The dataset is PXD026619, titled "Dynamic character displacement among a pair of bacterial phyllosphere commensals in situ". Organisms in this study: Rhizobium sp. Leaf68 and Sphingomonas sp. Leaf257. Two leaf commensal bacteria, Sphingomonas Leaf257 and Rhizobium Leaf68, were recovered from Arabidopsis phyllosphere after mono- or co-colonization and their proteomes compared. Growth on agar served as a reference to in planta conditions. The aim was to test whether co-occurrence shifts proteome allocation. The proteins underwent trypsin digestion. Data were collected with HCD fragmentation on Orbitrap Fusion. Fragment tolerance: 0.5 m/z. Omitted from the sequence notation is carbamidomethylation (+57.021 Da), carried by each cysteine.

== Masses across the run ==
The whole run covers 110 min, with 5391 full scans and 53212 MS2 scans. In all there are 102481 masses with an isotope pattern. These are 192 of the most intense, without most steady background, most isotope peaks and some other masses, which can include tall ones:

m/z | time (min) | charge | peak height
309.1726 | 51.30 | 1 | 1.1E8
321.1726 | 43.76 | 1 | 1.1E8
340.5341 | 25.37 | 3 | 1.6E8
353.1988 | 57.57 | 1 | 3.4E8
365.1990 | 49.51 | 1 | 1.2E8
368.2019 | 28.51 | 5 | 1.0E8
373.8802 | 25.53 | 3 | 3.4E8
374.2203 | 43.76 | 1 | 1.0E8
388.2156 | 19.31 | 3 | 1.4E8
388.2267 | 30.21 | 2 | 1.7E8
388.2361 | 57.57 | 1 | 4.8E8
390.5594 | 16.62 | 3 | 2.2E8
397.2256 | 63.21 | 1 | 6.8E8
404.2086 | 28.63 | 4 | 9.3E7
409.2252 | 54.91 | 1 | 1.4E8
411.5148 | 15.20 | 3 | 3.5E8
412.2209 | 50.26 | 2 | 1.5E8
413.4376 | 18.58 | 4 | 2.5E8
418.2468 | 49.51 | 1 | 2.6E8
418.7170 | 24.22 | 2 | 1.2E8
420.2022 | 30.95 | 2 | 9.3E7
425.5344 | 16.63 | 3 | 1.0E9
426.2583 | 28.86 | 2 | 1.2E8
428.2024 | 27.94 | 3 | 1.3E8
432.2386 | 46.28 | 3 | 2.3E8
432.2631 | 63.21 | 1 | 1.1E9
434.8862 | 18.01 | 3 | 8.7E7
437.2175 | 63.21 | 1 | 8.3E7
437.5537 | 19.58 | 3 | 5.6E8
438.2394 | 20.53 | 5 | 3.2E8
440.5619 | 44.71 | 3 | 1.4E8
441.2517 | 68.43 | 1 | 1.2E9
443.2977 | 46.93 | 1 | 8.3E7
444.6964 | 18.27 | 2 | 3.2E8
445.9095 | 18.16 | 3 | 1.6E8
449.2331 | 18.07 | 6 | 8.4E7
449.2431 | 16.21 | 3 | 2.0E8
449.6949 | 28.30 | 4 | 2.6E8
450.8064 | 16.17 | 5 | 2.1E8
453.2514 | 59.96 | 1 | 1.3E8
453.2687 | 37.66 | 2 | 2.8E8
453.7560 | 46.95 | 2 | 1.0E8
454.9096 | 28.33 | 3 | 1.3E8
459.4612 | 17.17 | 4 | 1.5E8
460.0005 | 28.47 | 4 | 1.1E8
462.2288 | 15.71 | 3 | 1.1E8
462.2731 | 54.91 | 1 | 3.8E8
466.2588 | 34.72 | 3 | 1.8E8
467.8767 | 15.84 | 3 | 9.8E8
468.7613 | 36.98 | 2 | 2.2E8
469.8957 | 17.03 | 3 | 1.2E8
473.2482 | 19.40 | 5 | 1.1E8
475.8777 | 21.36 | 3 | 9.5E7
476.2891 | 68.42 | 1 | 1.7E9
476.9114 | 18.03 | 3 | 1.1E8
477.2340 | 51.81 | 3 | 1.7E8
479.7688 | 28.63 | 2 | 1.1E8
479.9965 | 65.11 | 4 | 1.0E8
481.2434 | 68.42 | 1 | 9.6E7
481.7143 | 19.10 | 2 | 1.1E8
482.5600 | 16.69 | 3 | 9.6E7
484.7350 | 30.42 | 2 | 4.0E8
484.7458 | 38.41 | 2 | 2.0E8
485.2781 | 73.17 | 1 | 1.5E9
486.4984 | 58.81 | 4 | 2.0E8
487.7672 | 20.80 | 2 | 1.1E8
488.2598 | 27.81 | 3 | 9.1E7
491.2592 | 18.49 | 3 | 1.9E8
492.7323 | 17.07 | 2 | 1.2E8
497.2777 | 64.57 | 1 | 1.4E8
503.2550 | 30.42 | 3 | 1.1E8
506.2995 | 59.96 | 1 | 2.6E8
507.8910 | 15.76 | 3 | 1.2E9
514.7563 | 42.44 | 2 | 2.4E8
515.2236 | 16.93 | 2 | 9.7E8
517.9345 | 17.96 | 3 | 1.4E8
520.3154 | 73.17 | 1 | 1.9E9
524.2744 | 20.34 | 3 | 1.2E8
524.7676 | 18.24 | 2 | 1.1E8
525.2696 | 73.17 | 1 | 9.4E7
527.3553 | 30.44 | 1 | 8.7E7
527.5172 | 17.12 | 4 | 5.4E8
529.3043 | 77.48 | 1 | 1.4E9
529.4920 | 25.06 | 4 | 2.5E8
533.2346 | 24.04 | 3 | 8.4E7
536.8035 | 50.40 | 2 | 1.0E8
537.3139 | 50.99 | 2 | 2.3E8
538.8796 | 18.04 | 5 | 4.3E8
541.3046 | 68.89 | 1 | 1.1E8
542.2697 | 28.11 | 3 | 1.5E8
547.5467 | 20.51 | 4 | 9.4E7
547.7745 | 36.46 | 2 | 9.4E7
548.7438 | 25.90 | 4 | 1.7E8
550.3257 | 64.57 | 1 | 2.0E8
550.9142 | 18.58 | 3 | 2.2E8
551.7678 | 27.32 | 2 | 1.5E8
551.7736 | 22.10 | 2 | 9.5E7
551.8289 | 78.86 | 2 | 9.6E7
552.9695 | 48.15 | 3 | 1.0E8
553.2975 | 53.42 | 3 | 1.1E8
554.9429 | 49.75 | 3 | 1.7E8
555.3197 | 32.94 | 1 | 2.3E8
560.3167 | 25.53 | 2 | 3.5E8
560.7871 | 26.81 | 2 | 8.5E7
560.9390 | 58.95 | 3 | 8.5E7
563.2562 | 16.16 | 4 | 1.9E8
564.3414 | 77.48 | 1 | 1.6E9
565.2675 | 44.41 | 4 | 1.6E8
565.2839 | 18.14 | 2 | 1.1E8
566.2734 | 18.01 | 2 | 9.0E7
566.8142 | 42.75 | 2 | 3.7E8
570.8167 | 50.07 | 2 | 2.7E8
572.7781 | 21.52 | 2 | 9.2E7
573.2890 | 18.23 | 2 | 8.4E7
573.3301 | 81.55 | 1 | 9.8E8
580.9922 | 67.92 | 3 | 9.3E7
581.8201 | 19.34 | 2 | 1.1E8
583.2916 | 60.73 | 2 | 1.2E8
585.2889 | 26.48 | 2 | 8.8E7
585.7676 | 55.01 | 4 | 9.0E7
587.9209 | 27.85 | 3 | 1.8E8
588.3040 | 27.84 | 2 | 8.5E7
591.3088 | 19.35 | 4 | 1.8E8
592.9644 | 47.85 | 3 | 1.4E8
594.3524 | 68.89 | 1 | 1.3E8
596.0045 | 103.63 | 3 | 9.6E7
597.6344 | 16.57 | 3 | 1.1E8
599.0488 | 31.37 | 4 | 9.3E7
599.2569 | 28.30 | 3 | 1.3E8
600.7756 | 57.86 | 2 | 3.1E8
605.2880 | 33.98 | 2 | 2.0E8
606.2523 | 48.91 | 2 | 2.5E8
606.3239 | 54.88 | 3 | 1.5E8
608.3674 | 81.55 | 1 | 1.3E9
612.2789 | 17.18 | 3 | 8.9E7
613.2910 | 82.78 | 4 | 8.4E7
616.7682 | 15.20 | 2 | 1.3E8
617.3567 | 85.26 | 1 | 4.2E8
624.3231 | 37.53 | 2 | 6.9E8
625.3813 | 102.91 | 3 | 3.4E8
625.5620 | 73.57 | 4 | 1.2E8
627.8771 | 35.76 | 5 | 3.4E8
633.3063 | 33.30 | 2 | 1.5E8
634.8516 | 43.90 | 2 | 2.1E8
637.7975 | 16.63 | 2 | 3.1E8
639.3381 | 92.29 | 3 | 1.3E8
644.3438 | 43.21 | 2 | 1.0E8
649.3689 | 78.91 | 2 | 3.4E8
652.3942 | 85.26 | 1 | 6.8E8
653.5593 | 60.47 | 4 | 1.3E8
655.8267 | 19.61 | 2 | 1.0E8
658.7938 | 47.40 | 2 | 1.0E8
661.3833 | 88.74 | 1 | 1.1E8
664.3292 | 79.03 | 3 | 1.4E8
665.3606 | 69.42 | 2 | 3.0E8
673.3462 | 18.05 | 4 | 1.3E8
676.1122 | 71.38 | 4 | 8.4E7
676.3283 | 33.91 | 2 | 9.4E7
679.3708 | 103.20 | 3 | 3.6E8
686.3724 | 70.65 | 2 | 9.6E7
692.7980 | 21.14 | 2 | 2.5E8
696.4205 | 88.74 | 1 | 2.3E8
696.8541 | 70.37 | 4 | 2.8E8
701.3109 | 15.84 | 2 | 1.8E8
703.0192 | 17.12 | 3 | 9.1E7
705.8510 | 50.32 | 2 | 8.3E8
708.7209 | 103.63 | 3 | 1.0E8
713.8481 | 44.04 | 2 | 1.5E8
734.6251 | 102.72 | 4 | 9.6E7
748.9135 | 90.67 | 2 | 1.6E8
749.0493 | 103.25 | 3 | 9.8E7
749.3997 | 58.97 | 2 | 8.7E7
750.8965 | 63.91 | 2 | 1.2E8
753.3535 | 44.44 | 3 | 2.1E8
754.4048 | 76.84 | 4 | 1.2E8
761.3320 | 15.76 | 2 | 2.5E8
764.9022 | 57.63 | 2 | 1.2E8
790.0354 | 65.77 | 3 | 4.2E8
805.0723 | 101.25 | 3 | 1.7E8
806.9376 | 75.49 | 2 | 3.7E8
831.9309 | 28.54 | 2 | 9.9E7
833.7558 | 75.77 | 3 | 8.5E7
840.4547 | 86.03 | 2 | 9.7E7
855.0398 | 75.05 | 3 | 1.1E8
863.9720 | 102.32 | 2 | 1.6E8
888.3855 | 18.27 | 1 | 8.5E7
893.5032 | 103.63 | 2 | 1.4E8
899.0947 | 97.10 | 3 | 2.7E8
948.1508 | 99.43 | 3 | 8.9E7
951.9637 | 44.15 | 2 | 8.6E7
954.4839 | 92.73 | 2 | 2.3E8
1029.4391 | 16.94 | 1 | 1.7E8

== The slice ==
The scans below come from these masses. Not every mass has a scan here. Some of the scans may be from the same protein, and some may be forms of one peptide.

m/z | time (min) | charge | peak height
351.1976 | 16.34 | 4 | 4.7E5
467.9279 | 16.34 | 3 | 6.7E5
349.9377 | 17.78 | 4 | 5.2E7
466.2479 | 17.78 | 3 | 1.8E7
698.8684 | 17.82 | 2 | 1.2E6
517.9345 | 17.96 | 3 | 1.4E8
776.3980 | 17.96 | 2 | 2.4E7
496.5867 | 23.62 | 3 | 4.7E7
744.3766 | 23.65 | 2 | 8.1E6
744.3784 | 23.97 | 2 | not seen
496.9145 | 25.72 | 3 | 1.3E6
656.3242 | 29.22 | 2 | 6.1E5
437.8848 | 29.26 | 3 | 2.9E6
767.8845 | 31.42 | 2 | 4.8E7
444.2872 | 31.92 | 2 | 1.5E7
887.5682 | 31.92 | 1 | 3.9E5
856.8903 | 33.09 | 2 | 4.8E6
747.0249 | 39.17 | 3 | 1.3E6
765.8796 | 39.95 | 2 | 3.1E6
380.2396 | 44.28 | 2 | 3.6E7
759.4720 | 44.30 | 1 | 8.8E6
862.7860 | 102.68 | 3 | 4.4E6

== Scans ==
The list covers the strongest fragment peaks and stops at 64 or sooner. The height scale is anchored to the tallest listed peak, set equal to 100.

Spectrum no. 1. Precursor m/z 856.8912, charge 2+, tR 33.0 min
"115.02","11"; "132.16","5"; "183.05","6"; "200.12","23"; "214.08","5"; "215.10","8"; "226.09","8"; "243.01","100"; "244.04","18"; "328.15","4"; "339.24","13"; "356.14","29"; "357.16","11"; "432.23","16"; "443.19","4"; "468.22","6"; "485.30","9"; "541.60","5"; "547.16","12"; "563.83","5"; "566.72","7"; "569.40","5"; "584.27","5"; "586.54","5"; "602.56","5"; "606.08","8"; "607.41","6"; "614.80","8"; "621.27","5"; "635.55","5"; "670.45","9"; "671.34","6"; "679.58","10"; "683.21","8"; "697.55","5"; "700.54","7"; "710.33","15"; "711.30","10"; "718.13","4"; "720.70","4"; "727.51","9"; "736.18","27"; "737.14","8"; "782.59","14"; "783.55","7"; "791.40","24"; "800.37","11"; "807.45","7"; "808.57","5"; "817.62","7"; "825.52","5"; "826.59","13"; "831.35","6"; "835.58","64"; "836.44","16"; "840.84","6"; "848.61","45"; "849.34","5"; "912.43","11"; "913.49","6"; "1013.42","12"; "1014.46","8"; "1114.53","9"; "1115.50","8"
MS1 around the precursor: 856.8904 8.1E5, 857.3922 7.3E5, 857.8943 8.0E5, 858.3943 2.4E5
Call: [Carbamyl]-AQIENTTSDYDREK, probability 75% or anything else, probability 25%
Protein: Chaperonin GroEL (groL, A0ABU5LUD5, Sphingomonas sanguinis), if the peptide is right
Labelled peaks: 115.02 = b1; 215.10 = a2; 226.09 = b2-NH3; 243.01 = b2; 328.15 = a3; 339.24 = b3-NH3; 356.14 = b3; 432.23 = y3; 468.22 = b4-NH3; 485.30 = b4; 547.16 = y4; 614.80 = y10 2+; 670.45 = y11-H2O 2+; 679.58 = y11 2+; 683.21 = b6-NH3; 710.33 = y5; 912.43 = y7; 913.49 = y7 iso1; 1013.42 = y8; 1014.46 = y8 iso1; 1114.53 = y9

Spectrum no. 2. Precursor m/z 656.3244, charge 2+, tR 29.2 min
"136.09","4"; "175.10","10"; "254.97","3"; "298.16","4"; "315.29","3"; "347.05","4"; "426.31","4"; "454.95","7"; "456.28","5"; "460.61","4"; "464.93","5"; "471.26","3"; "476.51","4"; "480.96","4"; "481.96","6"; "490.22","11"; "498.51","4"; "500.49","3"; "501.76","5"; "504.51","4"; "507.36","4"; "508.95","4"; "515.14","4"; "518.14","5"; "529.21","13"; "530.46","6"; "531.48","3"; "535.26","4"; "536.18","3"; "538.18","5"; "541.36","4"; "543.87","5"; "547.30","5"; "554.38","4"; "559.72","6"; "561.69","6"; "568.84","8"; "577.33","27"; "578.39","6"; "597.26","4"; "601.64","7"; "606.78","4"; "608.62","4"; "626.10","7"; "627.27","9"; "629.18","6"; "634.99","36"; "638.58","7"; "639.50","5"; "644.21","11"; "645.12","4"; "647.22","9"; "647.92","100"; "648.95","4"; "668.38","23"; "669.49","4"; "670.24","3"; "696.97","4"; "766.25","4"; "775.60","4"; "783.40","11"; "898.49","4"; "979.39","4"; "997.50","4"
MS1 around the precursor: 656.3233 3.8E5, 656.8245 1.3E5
Call: [Carbamyl]-DRVDDALHATR, probability 85% or anything else, probability 15%
Protein: Chaperonin GroEL (groL, A0ABU5LUD5, Sphingomonas sanguinis)
Labelled peaks: 175.10 = y1; 298.16 = b2-NH3; 490.22 = y9-H2O 2+; 529.21 = b4; 577.33 = y10 2+; 597.26 = y5; 627.27 = b5-NH3; 644.21 = b5; 645.12 = b5 iso1; 647.22 = parent-H2O 2+; 668.38 = y6; 669.49 = y6 iso1; 783.40 = y7; 898.49 = y8; 979.39 = y9-H2O; 997.50 = y9

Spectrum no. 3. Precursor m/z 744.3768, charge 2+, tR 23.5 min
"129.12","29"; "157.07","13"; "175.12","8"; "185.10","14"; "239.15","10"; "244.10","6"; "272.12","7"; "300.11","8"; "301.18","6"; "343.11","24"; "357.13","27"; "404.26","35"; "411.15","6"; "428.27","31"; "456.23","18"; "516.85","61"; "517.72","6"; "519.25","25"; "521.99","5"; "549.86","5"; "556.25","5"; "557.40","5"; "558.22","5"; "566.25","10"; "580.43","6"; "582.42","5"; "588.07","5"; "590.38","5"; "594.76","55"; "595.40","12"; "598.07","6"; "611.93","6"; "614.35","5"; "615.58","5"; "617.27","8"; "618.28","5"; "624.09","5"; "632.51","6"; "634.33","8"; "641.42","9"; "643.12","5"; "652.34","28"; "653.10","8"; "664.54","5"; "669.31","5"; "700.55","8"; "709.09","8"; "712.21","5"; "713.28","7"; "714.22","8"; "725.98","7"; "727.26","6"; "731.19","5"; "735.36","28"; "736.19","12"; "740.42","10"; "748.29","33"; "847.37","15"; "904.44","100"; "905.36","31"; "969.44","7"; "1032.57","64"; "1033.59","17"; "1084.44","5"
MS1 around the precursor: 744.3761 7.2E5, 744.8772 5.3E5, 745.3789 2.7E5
Call: ALDGVKGVNDDQTR, probability 99%
Protein: Chaperonin GroEL (groL, A0ABU5LUD5, Sphingomonas sanguinis)
Labelled peaks: 157.07 = y1-H2O or a2; 175.12 = y1; 185.10 = b2; 272.12 = a3; 300.11 = b3; 357.13 = b4; 404.26 = y3; 456.23 = b5; 516.85 = y9 2+; 519.25 = y4; 556.25 = a6; 566.25 = b6-H2O or y10 2+; 594.76 = y11 2+; 617.27 = y5-NH3; 634.33 = y5; 641.42 = b7; 652.34 = y12 2+; 709.09 = y13 2+; 731.19 = y6-NH3; 735.36 = parent-H2O 2+; 740.42 = b8; 748.29 = y6; 847.37 = y7; 904.44 = y8; 905.36 = y8 iso1; 969.44 = b10; 1032.57 = y9; 1033.59 = y9 iso1; 1084.44 = b11

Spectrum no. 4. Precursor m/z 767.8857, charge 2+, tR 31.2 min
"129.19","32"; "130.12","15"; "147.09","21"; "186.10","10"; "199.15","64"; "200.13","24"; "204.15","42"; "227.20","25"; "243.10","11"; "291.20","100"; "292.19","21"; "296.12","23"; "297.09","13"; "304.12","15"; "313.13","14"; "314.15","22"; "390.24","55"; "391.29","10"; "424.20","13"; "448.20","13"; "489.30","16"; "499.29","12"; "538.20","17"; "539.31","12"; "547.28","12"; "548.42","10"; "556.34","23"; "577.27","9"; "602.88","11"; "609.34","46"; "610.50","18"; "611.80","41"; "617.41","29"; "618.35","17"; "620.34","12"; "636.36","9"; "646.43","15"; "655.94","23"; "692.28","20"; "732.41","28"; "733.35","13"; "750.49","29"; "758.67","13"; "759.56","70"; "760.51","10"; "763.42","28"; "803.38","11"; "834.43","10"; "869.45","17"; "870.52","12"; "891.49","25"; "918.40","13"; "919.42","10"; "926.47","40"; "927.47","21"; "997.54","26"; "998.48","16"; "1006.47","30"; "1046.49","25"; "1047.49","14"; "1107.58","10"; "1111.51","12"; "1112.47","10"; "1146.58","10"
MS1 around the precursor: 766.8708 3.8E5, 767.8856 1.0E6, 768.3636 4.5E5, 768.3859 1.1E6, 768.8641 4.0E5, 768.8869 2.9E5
Call: [Gln->pyro-Glu]-QIAQNAGHDGAVVSGK, probability 99%
Protein: Chaperonin GroEL (groL, A0ABU5LUD5, Sphingomonas sanguinis)
Labelled peaks: 129.19 = y1-H2O; 147.09 = y1; 186.10 = y2-H2O; 204.15 = y2; 291.20 = y3; 296.12 = b3; 390.24 = y4; 391.29 = y4 iso1; 424.20 = b4; 489.30 = y5; 499.29 = y11 2+; 538.20 = b5; 556.34 = y12 2+; 609.34 = b6; 610.50 = b6 iso1; 617.41 = y7; 620.34 = y13 2+; 655.94 = y14 2+; 732.41 = y8; 733.35 = y8 iso1; 803.38 = b8; 869.45 = y9; 870.52 = y9 iso1; 918.40 = b9; 926.47 = y10; 927.47 = y10 iso1; 997.54 = y11; 998.48 = y11 iso1; 1046.49 = b11; 1047.49 = b11 iso1; 1111.51 = y12; 1112.47 = y12 iso1

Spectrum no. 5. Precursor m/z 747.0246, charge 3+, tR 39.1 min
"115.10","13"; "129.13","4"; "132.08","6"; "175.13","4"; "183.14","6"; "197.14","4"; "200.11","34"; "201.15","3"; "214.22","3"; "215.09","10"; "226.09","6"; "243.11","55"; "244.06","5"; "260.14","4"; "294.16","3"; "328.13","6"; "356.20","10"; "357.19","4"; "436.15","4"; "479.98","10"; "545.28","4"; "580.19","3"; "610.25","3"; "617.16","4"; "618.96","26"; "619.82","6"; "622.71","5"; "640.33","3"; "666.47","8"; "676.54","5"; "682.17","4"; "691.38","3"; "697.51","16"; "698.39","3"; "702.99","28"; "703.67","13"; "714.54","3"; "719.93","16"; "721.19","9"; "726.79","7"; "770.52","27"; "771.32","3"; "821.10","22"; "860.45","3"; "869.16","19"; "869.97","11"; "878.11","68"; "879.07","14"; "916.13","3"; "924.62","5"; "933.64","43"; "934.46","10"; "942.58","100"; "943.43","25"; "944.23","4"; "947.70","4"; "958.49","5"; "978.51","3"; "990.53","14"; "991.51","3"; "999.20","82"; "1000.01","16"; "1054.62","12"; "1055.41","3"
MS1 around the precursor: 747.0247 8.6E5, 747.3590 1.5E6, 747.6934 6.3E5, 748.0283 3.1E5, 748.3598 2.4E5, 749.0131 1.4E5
Call: [Carbamyl]-AQIENTTSDYDREKLQER, probability 85% or anything else, probability 15%
Protein: Chaperonin GroEL (groL, A0ABU5LUD5, Sphingomonas sanguinis)
Labelled peaks: 115.10 = b1; 175.13 = y1; 215.09 = a2; 226.09 = b2-NH3; 243.11 = b2; 356.20 = b3; 479.98 = y7 2+; 545.28 = y4; 618.96 = y9 2+; 666.47 = y16 3+; 676.54 = y10 2+; 770.52 = y12 2+; 821.10 = y13 2+; 869.16 = y14-H2O 2+; 878.11 = y14 2+; 933.64 = y15-H2O 2+; 942.58 = y15 2+; 958.49 = y7; 999.20 = y16 2+

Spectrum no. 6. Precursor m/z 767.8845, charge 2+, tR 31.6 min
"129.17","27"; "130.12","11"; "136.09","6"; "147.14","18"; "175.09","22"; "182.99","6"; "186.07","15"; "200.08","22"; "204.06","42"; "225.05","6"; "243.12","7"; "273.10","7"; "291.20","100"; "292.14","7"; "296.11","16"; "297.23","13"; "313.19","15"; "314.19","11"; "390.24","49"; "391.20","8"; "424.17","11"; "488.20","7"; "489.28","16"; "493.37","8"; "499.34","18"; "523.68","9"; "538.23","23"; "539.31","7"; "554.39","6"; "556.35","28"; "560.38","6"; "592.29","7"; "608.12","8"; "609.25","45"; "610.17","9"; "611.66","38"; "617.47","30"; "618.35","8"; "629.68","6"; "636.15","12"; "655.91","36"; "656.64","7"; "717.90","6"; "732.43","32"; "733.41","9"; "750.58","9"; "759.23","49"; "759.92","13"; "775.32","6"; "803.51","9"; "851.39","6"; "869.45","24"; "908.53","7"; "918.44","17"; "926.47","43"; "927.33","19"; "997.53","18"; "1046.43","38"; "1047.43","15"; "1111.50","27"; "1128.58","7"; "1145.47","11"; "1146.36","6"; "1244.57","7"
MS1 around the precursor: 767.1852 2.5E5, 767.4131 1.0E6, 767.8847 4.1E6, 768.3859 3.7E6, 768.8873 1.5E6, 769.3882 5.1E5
The same precursor as scan 4 and at about the same time. The peaks in common include scan 4's y8, y9, y10, y11, y11 2+, y12, y12 2+ and y14 2+.
Call: [Gln->pyro-Glu]-QIAQNAGHDGAVVSGK, probability 99%
Protein: Chaperonin GroEL (groL, A0ABU5LUD5, Sphingomonas sanguinis)
Labelled peaks: 129.17 = y1-H2O; 147.14 = y1; 186.07 = y2-H2O; 204.06 = y2; 225.05 = b2; 273.10 = y3-H2O; 291.20 = y3; 296.11 = b3; 390.24 = y4; 391.20 = y4 iso1; 424.17 = b4; 488.20 = b10 2+; 489.28 = y5; 499.34 = y11 2+; 538.23 = b5; 539.31 = b5 iso1; 556.35 = y12 2+; 560.38 = y6; 592.29 = b6-NH3; 609.25 = b6; 610.17 = b6 iso1; 617.47 = y7; 618.35 = y7 iso1; 655.91 = y14 2+; 732.43 = y8; 733.41 = y8 iso1; 759.23 = parent-H2O 2+; 775.32 = a8; 803.51 = b8; 851.39 = y9-H2O; 869.45 = y9; 908.53 = y10-H2O; 918.44 = b9; 926.47 = y10; 927.33 = y10 iso1; 997.53 = y11; 1046.43 = b11; 1047.43 = b11 iso1; 1111.50 = y12; 1128.58 = b12-NH3; 1145.47 = b12; 1146.36 = b12 iso1; 1244.57 = b13

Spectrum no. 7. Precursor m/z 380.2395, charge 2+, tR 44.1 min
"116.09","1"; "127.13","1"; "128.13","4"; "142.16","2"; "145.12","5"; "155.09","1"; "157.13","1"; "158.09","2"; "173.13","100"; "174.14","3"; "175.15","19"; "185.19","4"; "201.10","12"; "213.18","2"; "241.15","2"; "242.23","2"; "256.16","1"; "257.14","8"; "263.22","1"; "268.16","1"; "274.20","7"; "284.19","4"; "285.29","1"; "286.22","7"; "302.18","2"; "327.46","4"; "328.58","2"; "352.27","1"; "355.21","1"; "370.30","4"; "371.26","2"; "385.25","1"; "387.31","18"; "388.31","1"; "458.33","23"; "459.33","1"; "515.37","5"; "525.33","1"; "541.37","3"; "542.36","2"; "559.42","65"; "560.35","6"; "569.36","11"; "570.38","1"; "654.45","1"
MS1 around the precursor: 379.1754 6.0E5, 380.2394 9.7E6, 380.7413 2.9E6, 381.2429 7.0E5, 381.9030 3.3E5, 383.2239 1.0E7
Call: SLTALVR, probability 95%
Protein: Chaperonin GroEL (groL, A0ABU5LUD5, Sphingomonas sanguinis)
Labelled peaks: 158.09 = y1-NH3; 173.13 = a2; 175.15 = y1; 201.10 = b2; 257.14 = y2-NH3; 284.19 = b3-H2O; 370.30 = y3-NH3; 387.31 = y3; 388.31 = y3 iso1; 458.33 = y4; 459.33 = y4 iso1; 541.37 = y5-H2O; 559.42 = y5; 560.35 = y5 iso1

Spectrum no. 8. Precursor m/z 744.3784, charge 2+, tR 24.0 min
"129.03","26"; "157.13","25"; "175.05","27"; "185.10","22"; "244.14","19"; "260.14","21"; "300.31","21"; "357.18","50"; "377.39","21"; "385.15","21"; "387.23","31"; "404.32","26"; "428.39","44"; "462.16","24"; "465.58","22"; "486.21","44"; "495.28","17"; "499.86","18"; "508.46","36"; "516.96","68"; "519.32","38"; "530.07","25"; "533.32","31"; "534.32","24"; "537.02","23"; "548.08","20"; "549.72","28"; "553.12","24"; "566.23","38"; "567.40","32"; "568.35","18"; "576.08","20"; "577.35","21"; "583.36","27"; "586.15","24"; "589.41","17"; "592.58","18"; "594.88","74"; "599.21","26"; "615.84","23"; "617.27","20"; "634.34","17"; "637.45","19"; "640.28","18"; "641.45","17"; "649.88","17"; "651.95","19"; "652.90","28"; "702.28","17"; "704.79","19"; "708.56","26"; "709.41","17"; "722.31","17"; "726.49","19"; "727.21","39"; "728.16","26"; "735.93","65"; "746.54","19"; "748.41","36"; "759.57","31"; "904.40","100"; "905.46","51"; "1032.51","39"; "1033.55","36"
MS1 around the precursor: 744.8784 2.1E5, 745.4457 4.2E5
The same precursor as scan 3 and at about the same time. The peaks in common include that scan's y3, y4, y5, y6, y8, y9, y9 2+ and y11 2+.
Call: ALDGVKGVNDDQTR, probability 99%
Protein: Chaperonin GroEL (groL, A0ABU5LUD5, Sphingomonas sanguinis)
Labelled peaks: 157.13 = a2 or y1-H2O; 175.05 = y1; 185.10 = b2; 300.31 = b3; 357.18 = b4; 404.32 = y3; 516.96 = y9 2+; 519.32 = y4; 566.23 = y10 2+ or b6-H2O; 594.88 = y11 2+; 617.27 = y5-NH3; 634.34 = y5; 722.31 = b8-H2O; 748.41 = y6; 904.40 = y8; 905.46 = y8 iso1; 1032.51 = y9

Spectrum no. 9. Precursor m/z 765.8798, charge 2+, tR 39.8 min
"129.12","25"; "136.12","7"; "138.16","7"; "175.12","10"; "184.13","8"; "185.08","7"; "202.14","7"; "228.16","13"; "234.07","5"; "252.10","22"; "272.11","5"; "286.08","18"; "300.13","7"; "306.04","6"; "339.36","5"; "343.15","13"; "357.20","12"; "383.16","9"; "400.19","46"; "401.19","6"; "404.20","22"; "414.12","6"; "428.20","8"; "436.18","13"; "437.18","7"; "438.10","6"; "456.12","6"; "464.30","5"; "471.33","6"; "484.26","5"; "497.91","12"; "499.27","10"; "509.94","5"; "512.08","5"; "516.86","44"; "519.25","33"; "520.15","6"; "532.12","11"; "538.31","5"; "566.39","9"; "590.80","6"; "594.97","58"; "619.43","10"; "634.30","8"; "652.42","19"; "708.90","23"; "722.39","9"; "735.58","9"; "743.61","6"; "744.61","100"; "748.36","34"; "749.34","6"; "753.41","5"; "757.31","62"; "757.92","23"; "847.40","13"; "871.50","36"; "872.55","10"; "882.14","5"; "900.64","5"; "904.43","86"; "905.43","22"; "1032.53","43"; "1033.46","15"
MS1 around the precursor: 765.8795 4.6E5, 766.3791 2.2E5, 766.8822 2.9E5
Relative to scan 8, this peptide measures about 43.00 Da heavier. The peaks in common include that scan's y3, y4, y5, y6, y8, y9, y9 2+ and y11 2+. Moved by the same mass: that scan's b2 to 228.16, b3 to 343.15, b4 to 400.19.
Call: [Carbamyl]-ALDGVKGVNDDQTR, probability 85% or anything else, probability 15%
Protein: Chaperonin GroEL (groL, A0ABU5LUD5, Sphingomonas sanguinis)
Labelled peaks: 175.12 = y1; 228.16 = b2; 343.15 = b3; 383.16 = b4-NH3 or b8-H2O 2+; 400.19 = b4; 401.19 = b4 iso1; 404.20 = y3; 471.33 = a5; 499.27 = b5; 516.86 = y9 2+; 519.25 = y4; 520.15 = y4 iso1; 566.39 = y10 2+; 594.97 = y11 2+; 634.30 = y5; 652.42 = y12 2+; 708.90 = y13 2+; 748.36 = y6; 749.34 = y6 iso1; 757.31 = parent-H2O 2+; 847.40 = y7; 904.43 = y8; 905.43 = y8 iso1; 1032.53 = y9; 1033.46 = y9 iso1

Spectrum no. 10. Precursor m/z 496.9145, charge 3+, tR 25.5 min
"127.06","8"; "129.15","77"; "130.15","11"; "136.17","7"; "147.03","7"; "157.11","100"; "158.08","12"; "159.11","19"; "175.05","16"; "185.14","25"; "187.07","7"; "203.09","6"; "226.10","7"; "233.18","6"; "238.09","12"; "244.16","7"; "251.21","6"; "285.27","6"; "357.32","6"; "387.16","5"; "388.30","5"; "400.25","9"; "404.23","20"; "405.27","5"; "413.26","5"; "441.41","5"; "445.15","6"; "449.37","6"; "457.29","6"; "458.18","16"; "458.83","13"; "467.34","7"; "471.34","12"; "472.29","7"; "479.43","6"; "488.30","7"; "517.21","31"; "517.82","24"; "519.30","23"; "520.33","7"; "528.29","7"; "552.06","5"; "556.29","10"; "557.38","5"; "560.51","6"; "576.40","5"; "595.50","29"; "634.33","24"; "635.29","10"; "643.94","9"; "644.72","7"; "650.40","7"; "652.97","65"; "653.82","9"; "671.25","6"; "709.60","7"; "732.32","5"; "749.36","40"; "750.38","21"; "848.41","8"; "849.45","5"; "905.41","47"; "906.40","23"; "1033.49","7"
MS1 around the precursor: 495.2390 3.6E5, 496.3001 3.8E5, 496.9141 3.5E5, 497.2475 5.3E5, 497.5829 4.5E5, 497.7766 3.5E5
Relative to scan 8, this peptide measures about 0.98 Da heavier. The peaks in common include scan 8's b2, b4, y1, y3, y4, y5 and y9 2+.
Call: ALDGVKGVN[Deamidated]DDQTR, probability 90%
Protein: Chaperonin GroEL (groL, A0ABU5LUD5, Sphingomonas sanguinis)
Labelled peaks: 157.11 = a2 or y1-H2O; 175.05 = y1; 185.14 = b2; 357.32 = b4; 404.23 = y3; 405.27 = y3 iso1; 517.21 = y9 2+; 519.30 = y4; 520.33 = y4 iso1; 556.29 = a6; 595.50 = y11 2+; 634.33 = y5; 635.29 = y5 iso1; 643.94 = y12-H2O 2+; 652.97 = y12 2+; 709.60 = y13 2+; 732.32 = y6-NH3; 749.36 = y6; 750.38 = y6 iso1; 848.41 = y7; 849.45 = y7 iso1; 905.41 = y8; 906.40 = y8 iso1; 1033.49 = y9

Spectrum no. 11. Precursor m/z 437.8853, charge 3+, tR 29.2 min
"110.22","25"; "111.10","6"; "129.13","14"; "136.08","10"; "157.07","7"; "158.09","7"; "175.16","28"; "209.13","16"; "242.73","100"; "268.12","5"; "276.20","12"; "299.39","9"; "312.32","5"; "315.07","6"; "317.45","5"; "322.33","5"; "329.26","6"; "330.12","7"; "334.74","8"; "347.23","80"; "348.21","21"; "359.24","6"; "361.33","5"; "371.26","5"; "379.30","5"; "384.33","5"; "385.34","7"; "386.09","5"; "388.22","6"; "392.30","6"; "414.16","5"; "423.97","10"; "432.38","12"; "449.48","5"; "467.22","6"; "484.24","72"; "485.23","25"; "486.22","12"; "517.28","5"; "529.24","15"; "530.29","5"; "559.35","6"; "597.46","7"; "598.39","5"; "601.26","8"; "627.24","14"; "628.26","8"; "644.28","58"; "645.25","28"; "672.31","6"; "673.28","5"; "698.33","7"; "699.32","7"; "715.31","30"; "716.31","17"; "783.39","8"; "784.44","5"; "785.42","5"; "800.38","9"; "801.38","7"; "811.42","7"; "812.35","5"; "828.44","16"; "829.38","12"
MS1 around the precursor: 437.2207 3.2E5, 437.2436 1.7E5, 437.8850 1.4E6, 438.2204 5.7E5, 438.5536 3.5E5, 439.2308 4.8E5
Same neutral mass as scan 2, at another charge and at about the same time. Recurring here: that scan's b4, b5, y1, y5 and y7.
Call: [Carbamyl]-DRVDDALHATR, probability 70% or anything else, probability 30%
Protein: Chaperonin GroEL (groL, A0ABU5LUD5, Sphingomonas sanguinis), if the peptide is right
Labelled peaks: 110.22 = Imm-H; 175.16 = y1; 242.73 = y4 2+; 276.20 = y2; 299.39 = y5 2+; 315.07 = b2; 329.26 = y3-H2O; 334.74 = y6 2+; 347.23 = y3; 392.30 = y7 2+; 414.16 = b3; 467.22 = y4-NH3; 484.24 = y4; 485.23 = y4 iso1; 529.24 = b4; 530.29 = b4 iso1; 597.46 = y5; 627.24 = b5-NH3; 644.28 = b5; 645.25 = b5 iso1; 698.33 = b6-NH3; 715.31 = b6; 716.31 = b6 iso1; 783.39 = y7; 811.42 = b7-NH3; 812.35 = b7-NH3 iso1; 828.44 = b7

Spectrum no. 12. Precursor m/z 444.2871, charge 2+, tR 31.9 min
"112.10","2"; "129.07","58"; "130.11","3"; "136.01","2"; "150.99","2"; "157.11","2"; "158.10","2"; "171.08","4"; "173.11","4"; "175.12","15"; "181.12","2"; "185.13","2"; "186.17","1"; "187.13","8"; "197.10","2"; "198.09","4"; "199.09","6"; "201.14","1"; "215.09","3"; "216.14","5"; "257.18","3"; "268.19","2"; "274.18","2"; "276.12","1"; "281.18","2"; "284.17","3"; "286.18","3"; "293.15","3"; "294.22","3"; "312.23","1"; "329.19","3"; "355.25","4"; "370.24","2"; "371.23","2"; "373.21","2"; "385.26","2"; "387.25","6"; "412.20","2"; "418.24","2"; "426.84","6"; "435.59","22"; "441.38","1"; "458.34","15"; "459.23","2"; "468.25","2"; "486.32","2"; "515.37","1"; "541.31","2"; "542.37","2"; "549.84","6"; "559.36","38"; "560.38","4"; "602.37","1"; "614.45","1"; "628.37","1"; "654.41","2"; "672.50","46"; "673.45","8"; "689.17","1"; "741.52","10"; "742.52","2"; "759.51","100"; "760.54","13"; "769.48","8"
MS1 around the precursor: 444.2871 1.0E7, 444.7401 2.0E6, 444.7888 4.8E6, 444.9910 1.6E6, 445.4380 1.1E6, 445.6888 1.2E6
Relative to scan 7, this peptide measures about 128.10 Da heavier. The peaks in common include scan 7's y1, y3, y4 and y5. Shifted by that mass: scan 7's b2 to 329.19 (b3 here).
Call: KSLTALVR, probability 99%
Protein: Chaperonin GroEL (groL, A0ABU5LUD5, Sphingomonas sanguinis)
Labelled peaks: 158.10 = y1-NH3; 175.12 = y1; 198.09 = b2-H2O; 199.09 = b2-NH3; 216.14 = b2; 257.18 = y2-NH3; 274.18 = y2; 329.19 = b3; 370.24 = y3-NH3; 387.25 = y3; 435.59 = parent-H2O 2+; 458.34 = y4; 459.23 = y4 iso1; 541.31 = y5-H2O; 559.36 = y5; 560.38 = y5 iso1; 672.50 = y6; 673.45 = y6 iso1; 741.52 = y7-H2O; 759.51 = y7; 760.54 = y7 iso1

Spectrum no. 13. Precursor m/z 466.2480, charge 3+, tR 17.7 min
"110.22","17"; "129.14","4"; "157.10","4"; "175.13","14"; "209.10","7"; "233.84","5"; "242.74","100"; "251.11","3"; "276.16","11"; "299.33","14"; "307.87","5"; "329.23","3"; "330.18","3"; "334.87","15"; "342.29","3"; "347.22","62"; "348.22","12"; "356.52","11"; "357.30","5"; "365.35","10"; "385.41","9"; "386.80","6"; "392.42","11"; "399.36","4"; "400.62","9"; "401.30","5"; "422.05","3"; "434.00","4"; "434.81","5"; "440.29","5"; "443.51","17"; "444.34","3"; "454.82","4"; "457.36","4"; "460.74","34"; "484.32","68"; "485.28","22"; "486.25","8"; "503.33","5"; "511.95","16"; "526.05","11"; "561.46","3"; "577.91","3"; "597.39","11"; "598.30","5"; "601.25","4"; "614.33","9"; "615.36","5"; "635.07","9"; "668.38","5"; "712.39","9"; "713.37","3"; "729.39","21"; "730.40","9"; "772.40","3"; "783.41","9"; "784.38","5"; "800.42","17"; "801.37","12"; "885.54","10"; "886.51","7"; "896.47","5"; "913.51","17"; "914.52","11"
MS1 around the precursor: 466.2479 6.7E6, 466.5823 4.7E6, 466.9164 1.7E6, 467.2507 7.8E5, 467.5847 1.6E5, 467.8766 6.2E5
Relative to scan 2, the neutral mass is about 85.09 Da heavier. Recurring here: scan 2's y1, y5, y6 and y7. Shifted by that mass: scan 2's b4 to 614.33 (b5 here), b5 to 729.39 (b6 here).
Call: KDRVDDALHATR, probability 99%
Protein: Chaperonin GroEL (groL, A0ABU5LUD5, Sphingomonas sanguinis)
Labelled peaks: 110.22 = Imm-H; 157.10 = y1-H2O; 175.13 = y1; 242.74 = y4 2+; 276.16 = y2; 307.87 = b5 2+; 329.23 = y3-H2O; 334.87 = y6 2+; 347.22 = y3; 365.35 = b6 2+; 385.41 = y10 3+; 392.42 = y7 2+; 400.62 = b7 2+; 457.36 = b8 2+; 484.32 = y4; 485.28 = y4 iso1; 526.05 = b9 2+; 561.46 = b10 2+; 597.39 = y5; 598.30 = y5 iso1; 614.33 = b5; 615.36 = b5 iso1; 635.07 = y11 2+; 668.38 = y6; 712.39 = b6-NH3; 713.37 = b6-NH3 iso1; 729.39 = b6; 730.40 = b6 iso1; 783.41 = y7; 784.38 = y7 iso1; 800.42 = b7; 896.47 = b8-NH3; 913.51 = b8; 914.52 = b8 iso1

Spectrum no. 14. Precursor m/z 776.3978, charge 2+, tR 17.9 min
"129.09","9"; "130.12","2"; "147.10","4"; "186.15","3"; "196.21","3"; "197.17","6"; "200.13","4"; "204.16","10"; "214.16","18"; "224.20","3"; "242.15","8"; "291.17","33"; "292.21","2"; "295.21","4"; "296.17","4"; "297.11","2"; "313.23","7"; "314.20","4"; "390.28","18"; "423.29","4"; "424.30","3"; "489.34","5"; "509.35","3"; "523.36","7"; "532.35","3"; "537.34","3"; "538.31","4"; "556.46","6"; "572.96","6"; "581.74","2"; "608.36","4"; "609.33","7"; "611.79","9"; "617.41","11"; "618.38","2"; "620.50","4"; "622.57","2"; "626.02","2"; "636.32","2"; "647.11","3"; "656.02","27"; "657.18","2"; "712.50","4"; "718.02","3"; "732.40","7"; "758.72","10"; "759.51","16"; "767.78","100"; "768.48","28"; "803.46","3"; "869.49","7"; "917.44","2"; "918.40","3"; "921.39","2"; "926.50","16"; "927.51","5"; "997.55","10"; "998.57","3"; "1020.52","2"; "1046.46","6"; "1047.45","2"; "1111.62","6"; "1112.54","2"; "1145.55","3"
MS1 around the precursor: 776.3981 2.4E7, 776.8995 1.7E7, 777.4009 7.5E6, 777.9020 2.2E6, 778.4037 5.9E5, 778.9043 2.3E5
Relative to scan 4, the neutral mass is about 17.02 Da heavier. Shared peaks include that scan's y7, y8, y9, y10, y11, y12, y12 2+ and y14 2+. Moved by the same mass: that scan's b3 to 313.23.
Call: QIAQNAGHDGAVVSGK, probability 99%
Protein: Chaperonin GroEL (groL, A0ABU5LUD5, Sphingomonas sanguinis)
Labelled peaks: 129.09 = y1-H2O; 147.10 = y1; 186.15 = y2-H2O; 204.16 = y2; 214.16 = a2; 224.20 = b2-H2O; 242.15 = b2; 291.17 = y3; 295.21 = b3-H2O; 296.17 = b3-NH3; 313.23 = b3; 390.28 = y4; 423.29 = b4-H2O; 489.34 = y5; 537.34 = b5-H2O; 538.31 = b5-NH3; 556.46 = y12 2+; 608.36 = b6-H2O; 609.33 = b6-NH3; 617.41 = y7; 618.38 = y7 iso1; 656.02 = y14 2+; 712.50 = y15 2+; 732.40 = y8; 767.78 = parent-H2O 2+; 803.46 = b8-NH3; 869.49 = y9; 917.44 = b9-H2O; 918.40 = b9-NH3; 926.50 = y10; 927.51 = y10 iso1; 997.55 = y11; 998.57 = y11 iso1; 1046.46 = b11-NH3; 1047.45 = b11-NH3 iso1; 1111.62 = y12; 1112.54 = y12 iso1; 1145.55 = b12-NH3

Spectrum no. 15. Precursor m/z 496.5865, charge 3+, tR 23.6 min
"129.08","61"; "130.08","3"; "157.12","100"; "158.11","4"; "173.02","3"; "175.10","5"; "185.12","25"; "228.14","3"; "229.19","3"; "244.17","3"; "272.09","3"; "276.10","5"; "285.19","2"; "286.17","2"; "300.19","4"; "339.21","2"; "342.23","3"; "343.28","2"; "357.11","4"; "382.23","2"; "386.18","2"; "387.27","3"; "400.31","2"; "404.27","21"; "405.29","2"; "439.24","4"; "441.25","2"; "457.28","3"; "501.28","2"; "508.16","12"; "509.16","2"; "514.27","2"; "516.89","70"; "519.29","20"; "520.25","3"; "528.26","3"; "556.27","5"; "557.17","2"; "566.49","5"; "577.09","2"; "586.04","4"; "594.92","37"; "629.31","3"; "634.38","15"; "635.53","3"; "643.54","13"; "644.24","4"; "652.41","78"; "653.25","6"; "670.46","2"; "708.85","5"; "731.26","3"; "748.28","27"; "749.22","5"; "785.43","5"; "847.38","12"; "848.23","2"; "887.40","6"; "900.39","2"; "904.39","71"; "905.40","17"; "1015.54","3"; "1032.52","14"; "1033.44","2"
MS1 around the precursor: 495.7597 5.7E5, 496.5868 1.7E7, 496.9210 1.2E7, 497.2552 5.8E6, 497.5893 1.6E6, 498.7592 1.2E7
Same neutral mass as scan 3, at another charge and at about the same time. Recurring here: scan 3's y6, y7, y8, y9, y9 2+, y11 2+, y12 2+ and y13 2+.
Call: ALDGVKGVNDDQTR, probability 99%
Protein: Chaperonin GroEL (groL, A0ABU5LUD5, Sphingomonas sanguinis)
Labelled peaks: 157.12 = a2 or y1-H2O; 175.10 = y1; 185.12 = b2; 272.09 = a3; 276.10 = y2; 300.19 = b3; 357.11 = b4; 387.27 = y3-NH3; 404.27 = y3; 405.29 = y3 iso1; 508.16 = y9-NH3 2+ or y9-H2O 2+; 516.89 = y9 2+; 519.29 = y4; 520.25 = y4 iso1; 594.92 = y11 2+; 634.38 = y5; 635.53 = y5 iso1; 643.54 = y12-H2O 2+; 652.41 = y12 2+; 708.85 = y13 2+; 731.26 = y6-NH3; 748.28 = y6; 749.22 = y6 iso1; 847.38 = y7; 848.23 = y7 iso1; 887.40 = y8-NH3; 904.39 = y8; 905.40 = y8 iso1; 1032.52 = y9; 1033.44 = y9 iso1

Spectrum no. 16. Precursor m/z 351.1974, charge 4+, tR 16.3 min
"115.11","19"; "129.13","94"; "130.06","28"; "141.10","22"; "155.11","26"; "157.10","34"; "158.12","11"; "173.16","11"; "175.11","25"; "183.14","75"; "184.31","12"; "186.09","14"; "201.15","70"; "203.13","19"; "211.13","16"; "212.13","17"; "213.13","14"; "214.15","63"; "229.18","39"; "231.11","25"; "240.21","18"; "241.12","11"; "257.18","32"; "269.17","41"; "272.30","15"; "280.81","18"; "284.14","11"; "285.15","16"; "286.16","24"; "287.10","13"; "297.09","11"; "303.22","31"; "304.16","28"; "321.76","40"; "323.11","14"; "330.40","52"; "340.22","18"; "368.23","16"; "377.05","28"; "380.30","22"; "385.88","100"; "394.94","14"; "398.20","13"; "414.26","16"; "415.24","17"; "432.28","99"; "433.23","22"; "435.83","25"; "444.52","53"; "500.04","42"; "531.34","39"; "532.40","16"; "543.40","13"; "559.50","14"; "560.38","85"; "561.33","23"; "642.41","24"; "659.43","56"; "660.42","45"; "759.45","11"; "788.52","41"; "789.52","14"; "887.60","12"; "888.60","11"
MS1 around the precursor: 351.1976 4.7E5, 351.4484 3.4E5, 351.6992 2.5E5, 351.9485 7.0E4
Call: VGGATEVEVKERK, probability 99%
Protein: Chaperonin GroEL (groL, A0ABU5LUD5, Sphingomonas sanguinis)
Labelled peaks: 129.13 = a2 or y1-H2O; 157.10 = b2; 186.09 = a3; 214.15 = b3; 280.81 = y4 2+; 285.15 = b4; 286.16 = y2-NH3; 303.22 = y2; 330.40 = y5 2+; 368.23 = b5-H2O; 394.94 = y6 2+; 414.26 = y3-H2O; 415.24 = y3-NH3; 432.28 = y3; 433.23 = y3 iso1; 444.52 = y7 2+; 559.50 = y9 2+; 560.38 = y4; 561.33 = y4 iso1; 642.41 = y5-NH3; 659.43 = y5; 788.52 = y6; 789.52 = y6 iso1; 887.60 = y7

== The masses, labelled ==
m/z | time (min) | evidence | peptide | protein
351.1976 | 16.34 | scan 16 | VGGATEVEVKERK | groL
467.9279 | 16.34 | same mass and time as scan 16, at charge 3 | VGGATEVEVKERK | groL
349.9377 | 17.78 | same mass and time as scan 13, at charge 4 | KDRVDDALHATR | groL
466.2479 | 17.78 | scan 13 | KDRVDDALHATR | groL
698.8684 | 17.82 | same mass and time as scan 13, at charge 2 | KDRVDDALHATR | groL
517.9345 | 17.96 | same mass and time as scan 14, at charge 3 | QIAQNAGHDGAVVSGK | groL
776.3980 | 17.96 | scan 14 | QIAQNAGHDGAVVSGK | groL
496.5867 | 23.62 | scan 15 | ALDGVKGVNDDQTR | groL
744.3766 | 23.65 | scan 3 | ALDGVKGVNDDQTR | groL
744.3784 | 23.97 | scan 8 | ALDGVKGVNDDQTR | groL
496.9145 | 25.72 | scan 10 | ALDGVKGVN[Deamidated]DDQTR | groL
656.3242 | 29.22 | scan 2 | [Carbamyl]-DRVDDALHATR | groL
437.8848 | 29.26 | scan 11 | [Carbamyl]-DRVDDALHATR (uncertain) | groL, if the peptide is right
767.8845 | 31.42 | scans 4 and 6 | [Gln->pyro-Glu]-QIAQNAGHDGAVVSGK | groL
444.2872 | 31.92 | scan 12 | KSLTALVR | groL
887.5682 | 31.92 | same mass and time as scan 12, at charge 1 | KSLTALVR | groL
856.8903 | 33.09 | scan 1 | [Carbamyl]-AQIENTTSDYDREK (uncertain) | groL, if the peptide is right
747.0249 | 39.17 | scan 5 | [Carbamyl]-AQIENTTSDYDREKLQER | groL
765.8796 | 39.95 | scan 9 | [Carbamyl]-ALDGVKGVNDDQTR | groL
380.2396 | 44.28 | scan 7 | SLTALVR | groL
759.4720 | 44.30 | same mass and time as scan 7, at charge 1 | SLTALVR | groL
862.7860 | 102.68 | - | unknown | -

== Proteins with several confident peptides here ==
- Scans 2, 3, 4, 5, 6, 7, 8, 9, 10, 12, 13, 14, 15 and 16: 8 peptides of Chaperonin GroEL (groL, A0ABU5LUD5, Sphingomonas sanguinis). These scans cover residues 351-368, 381-404, 425-438 and 445-468 of its 546 residues. Scans 1 and 11 may belong here too.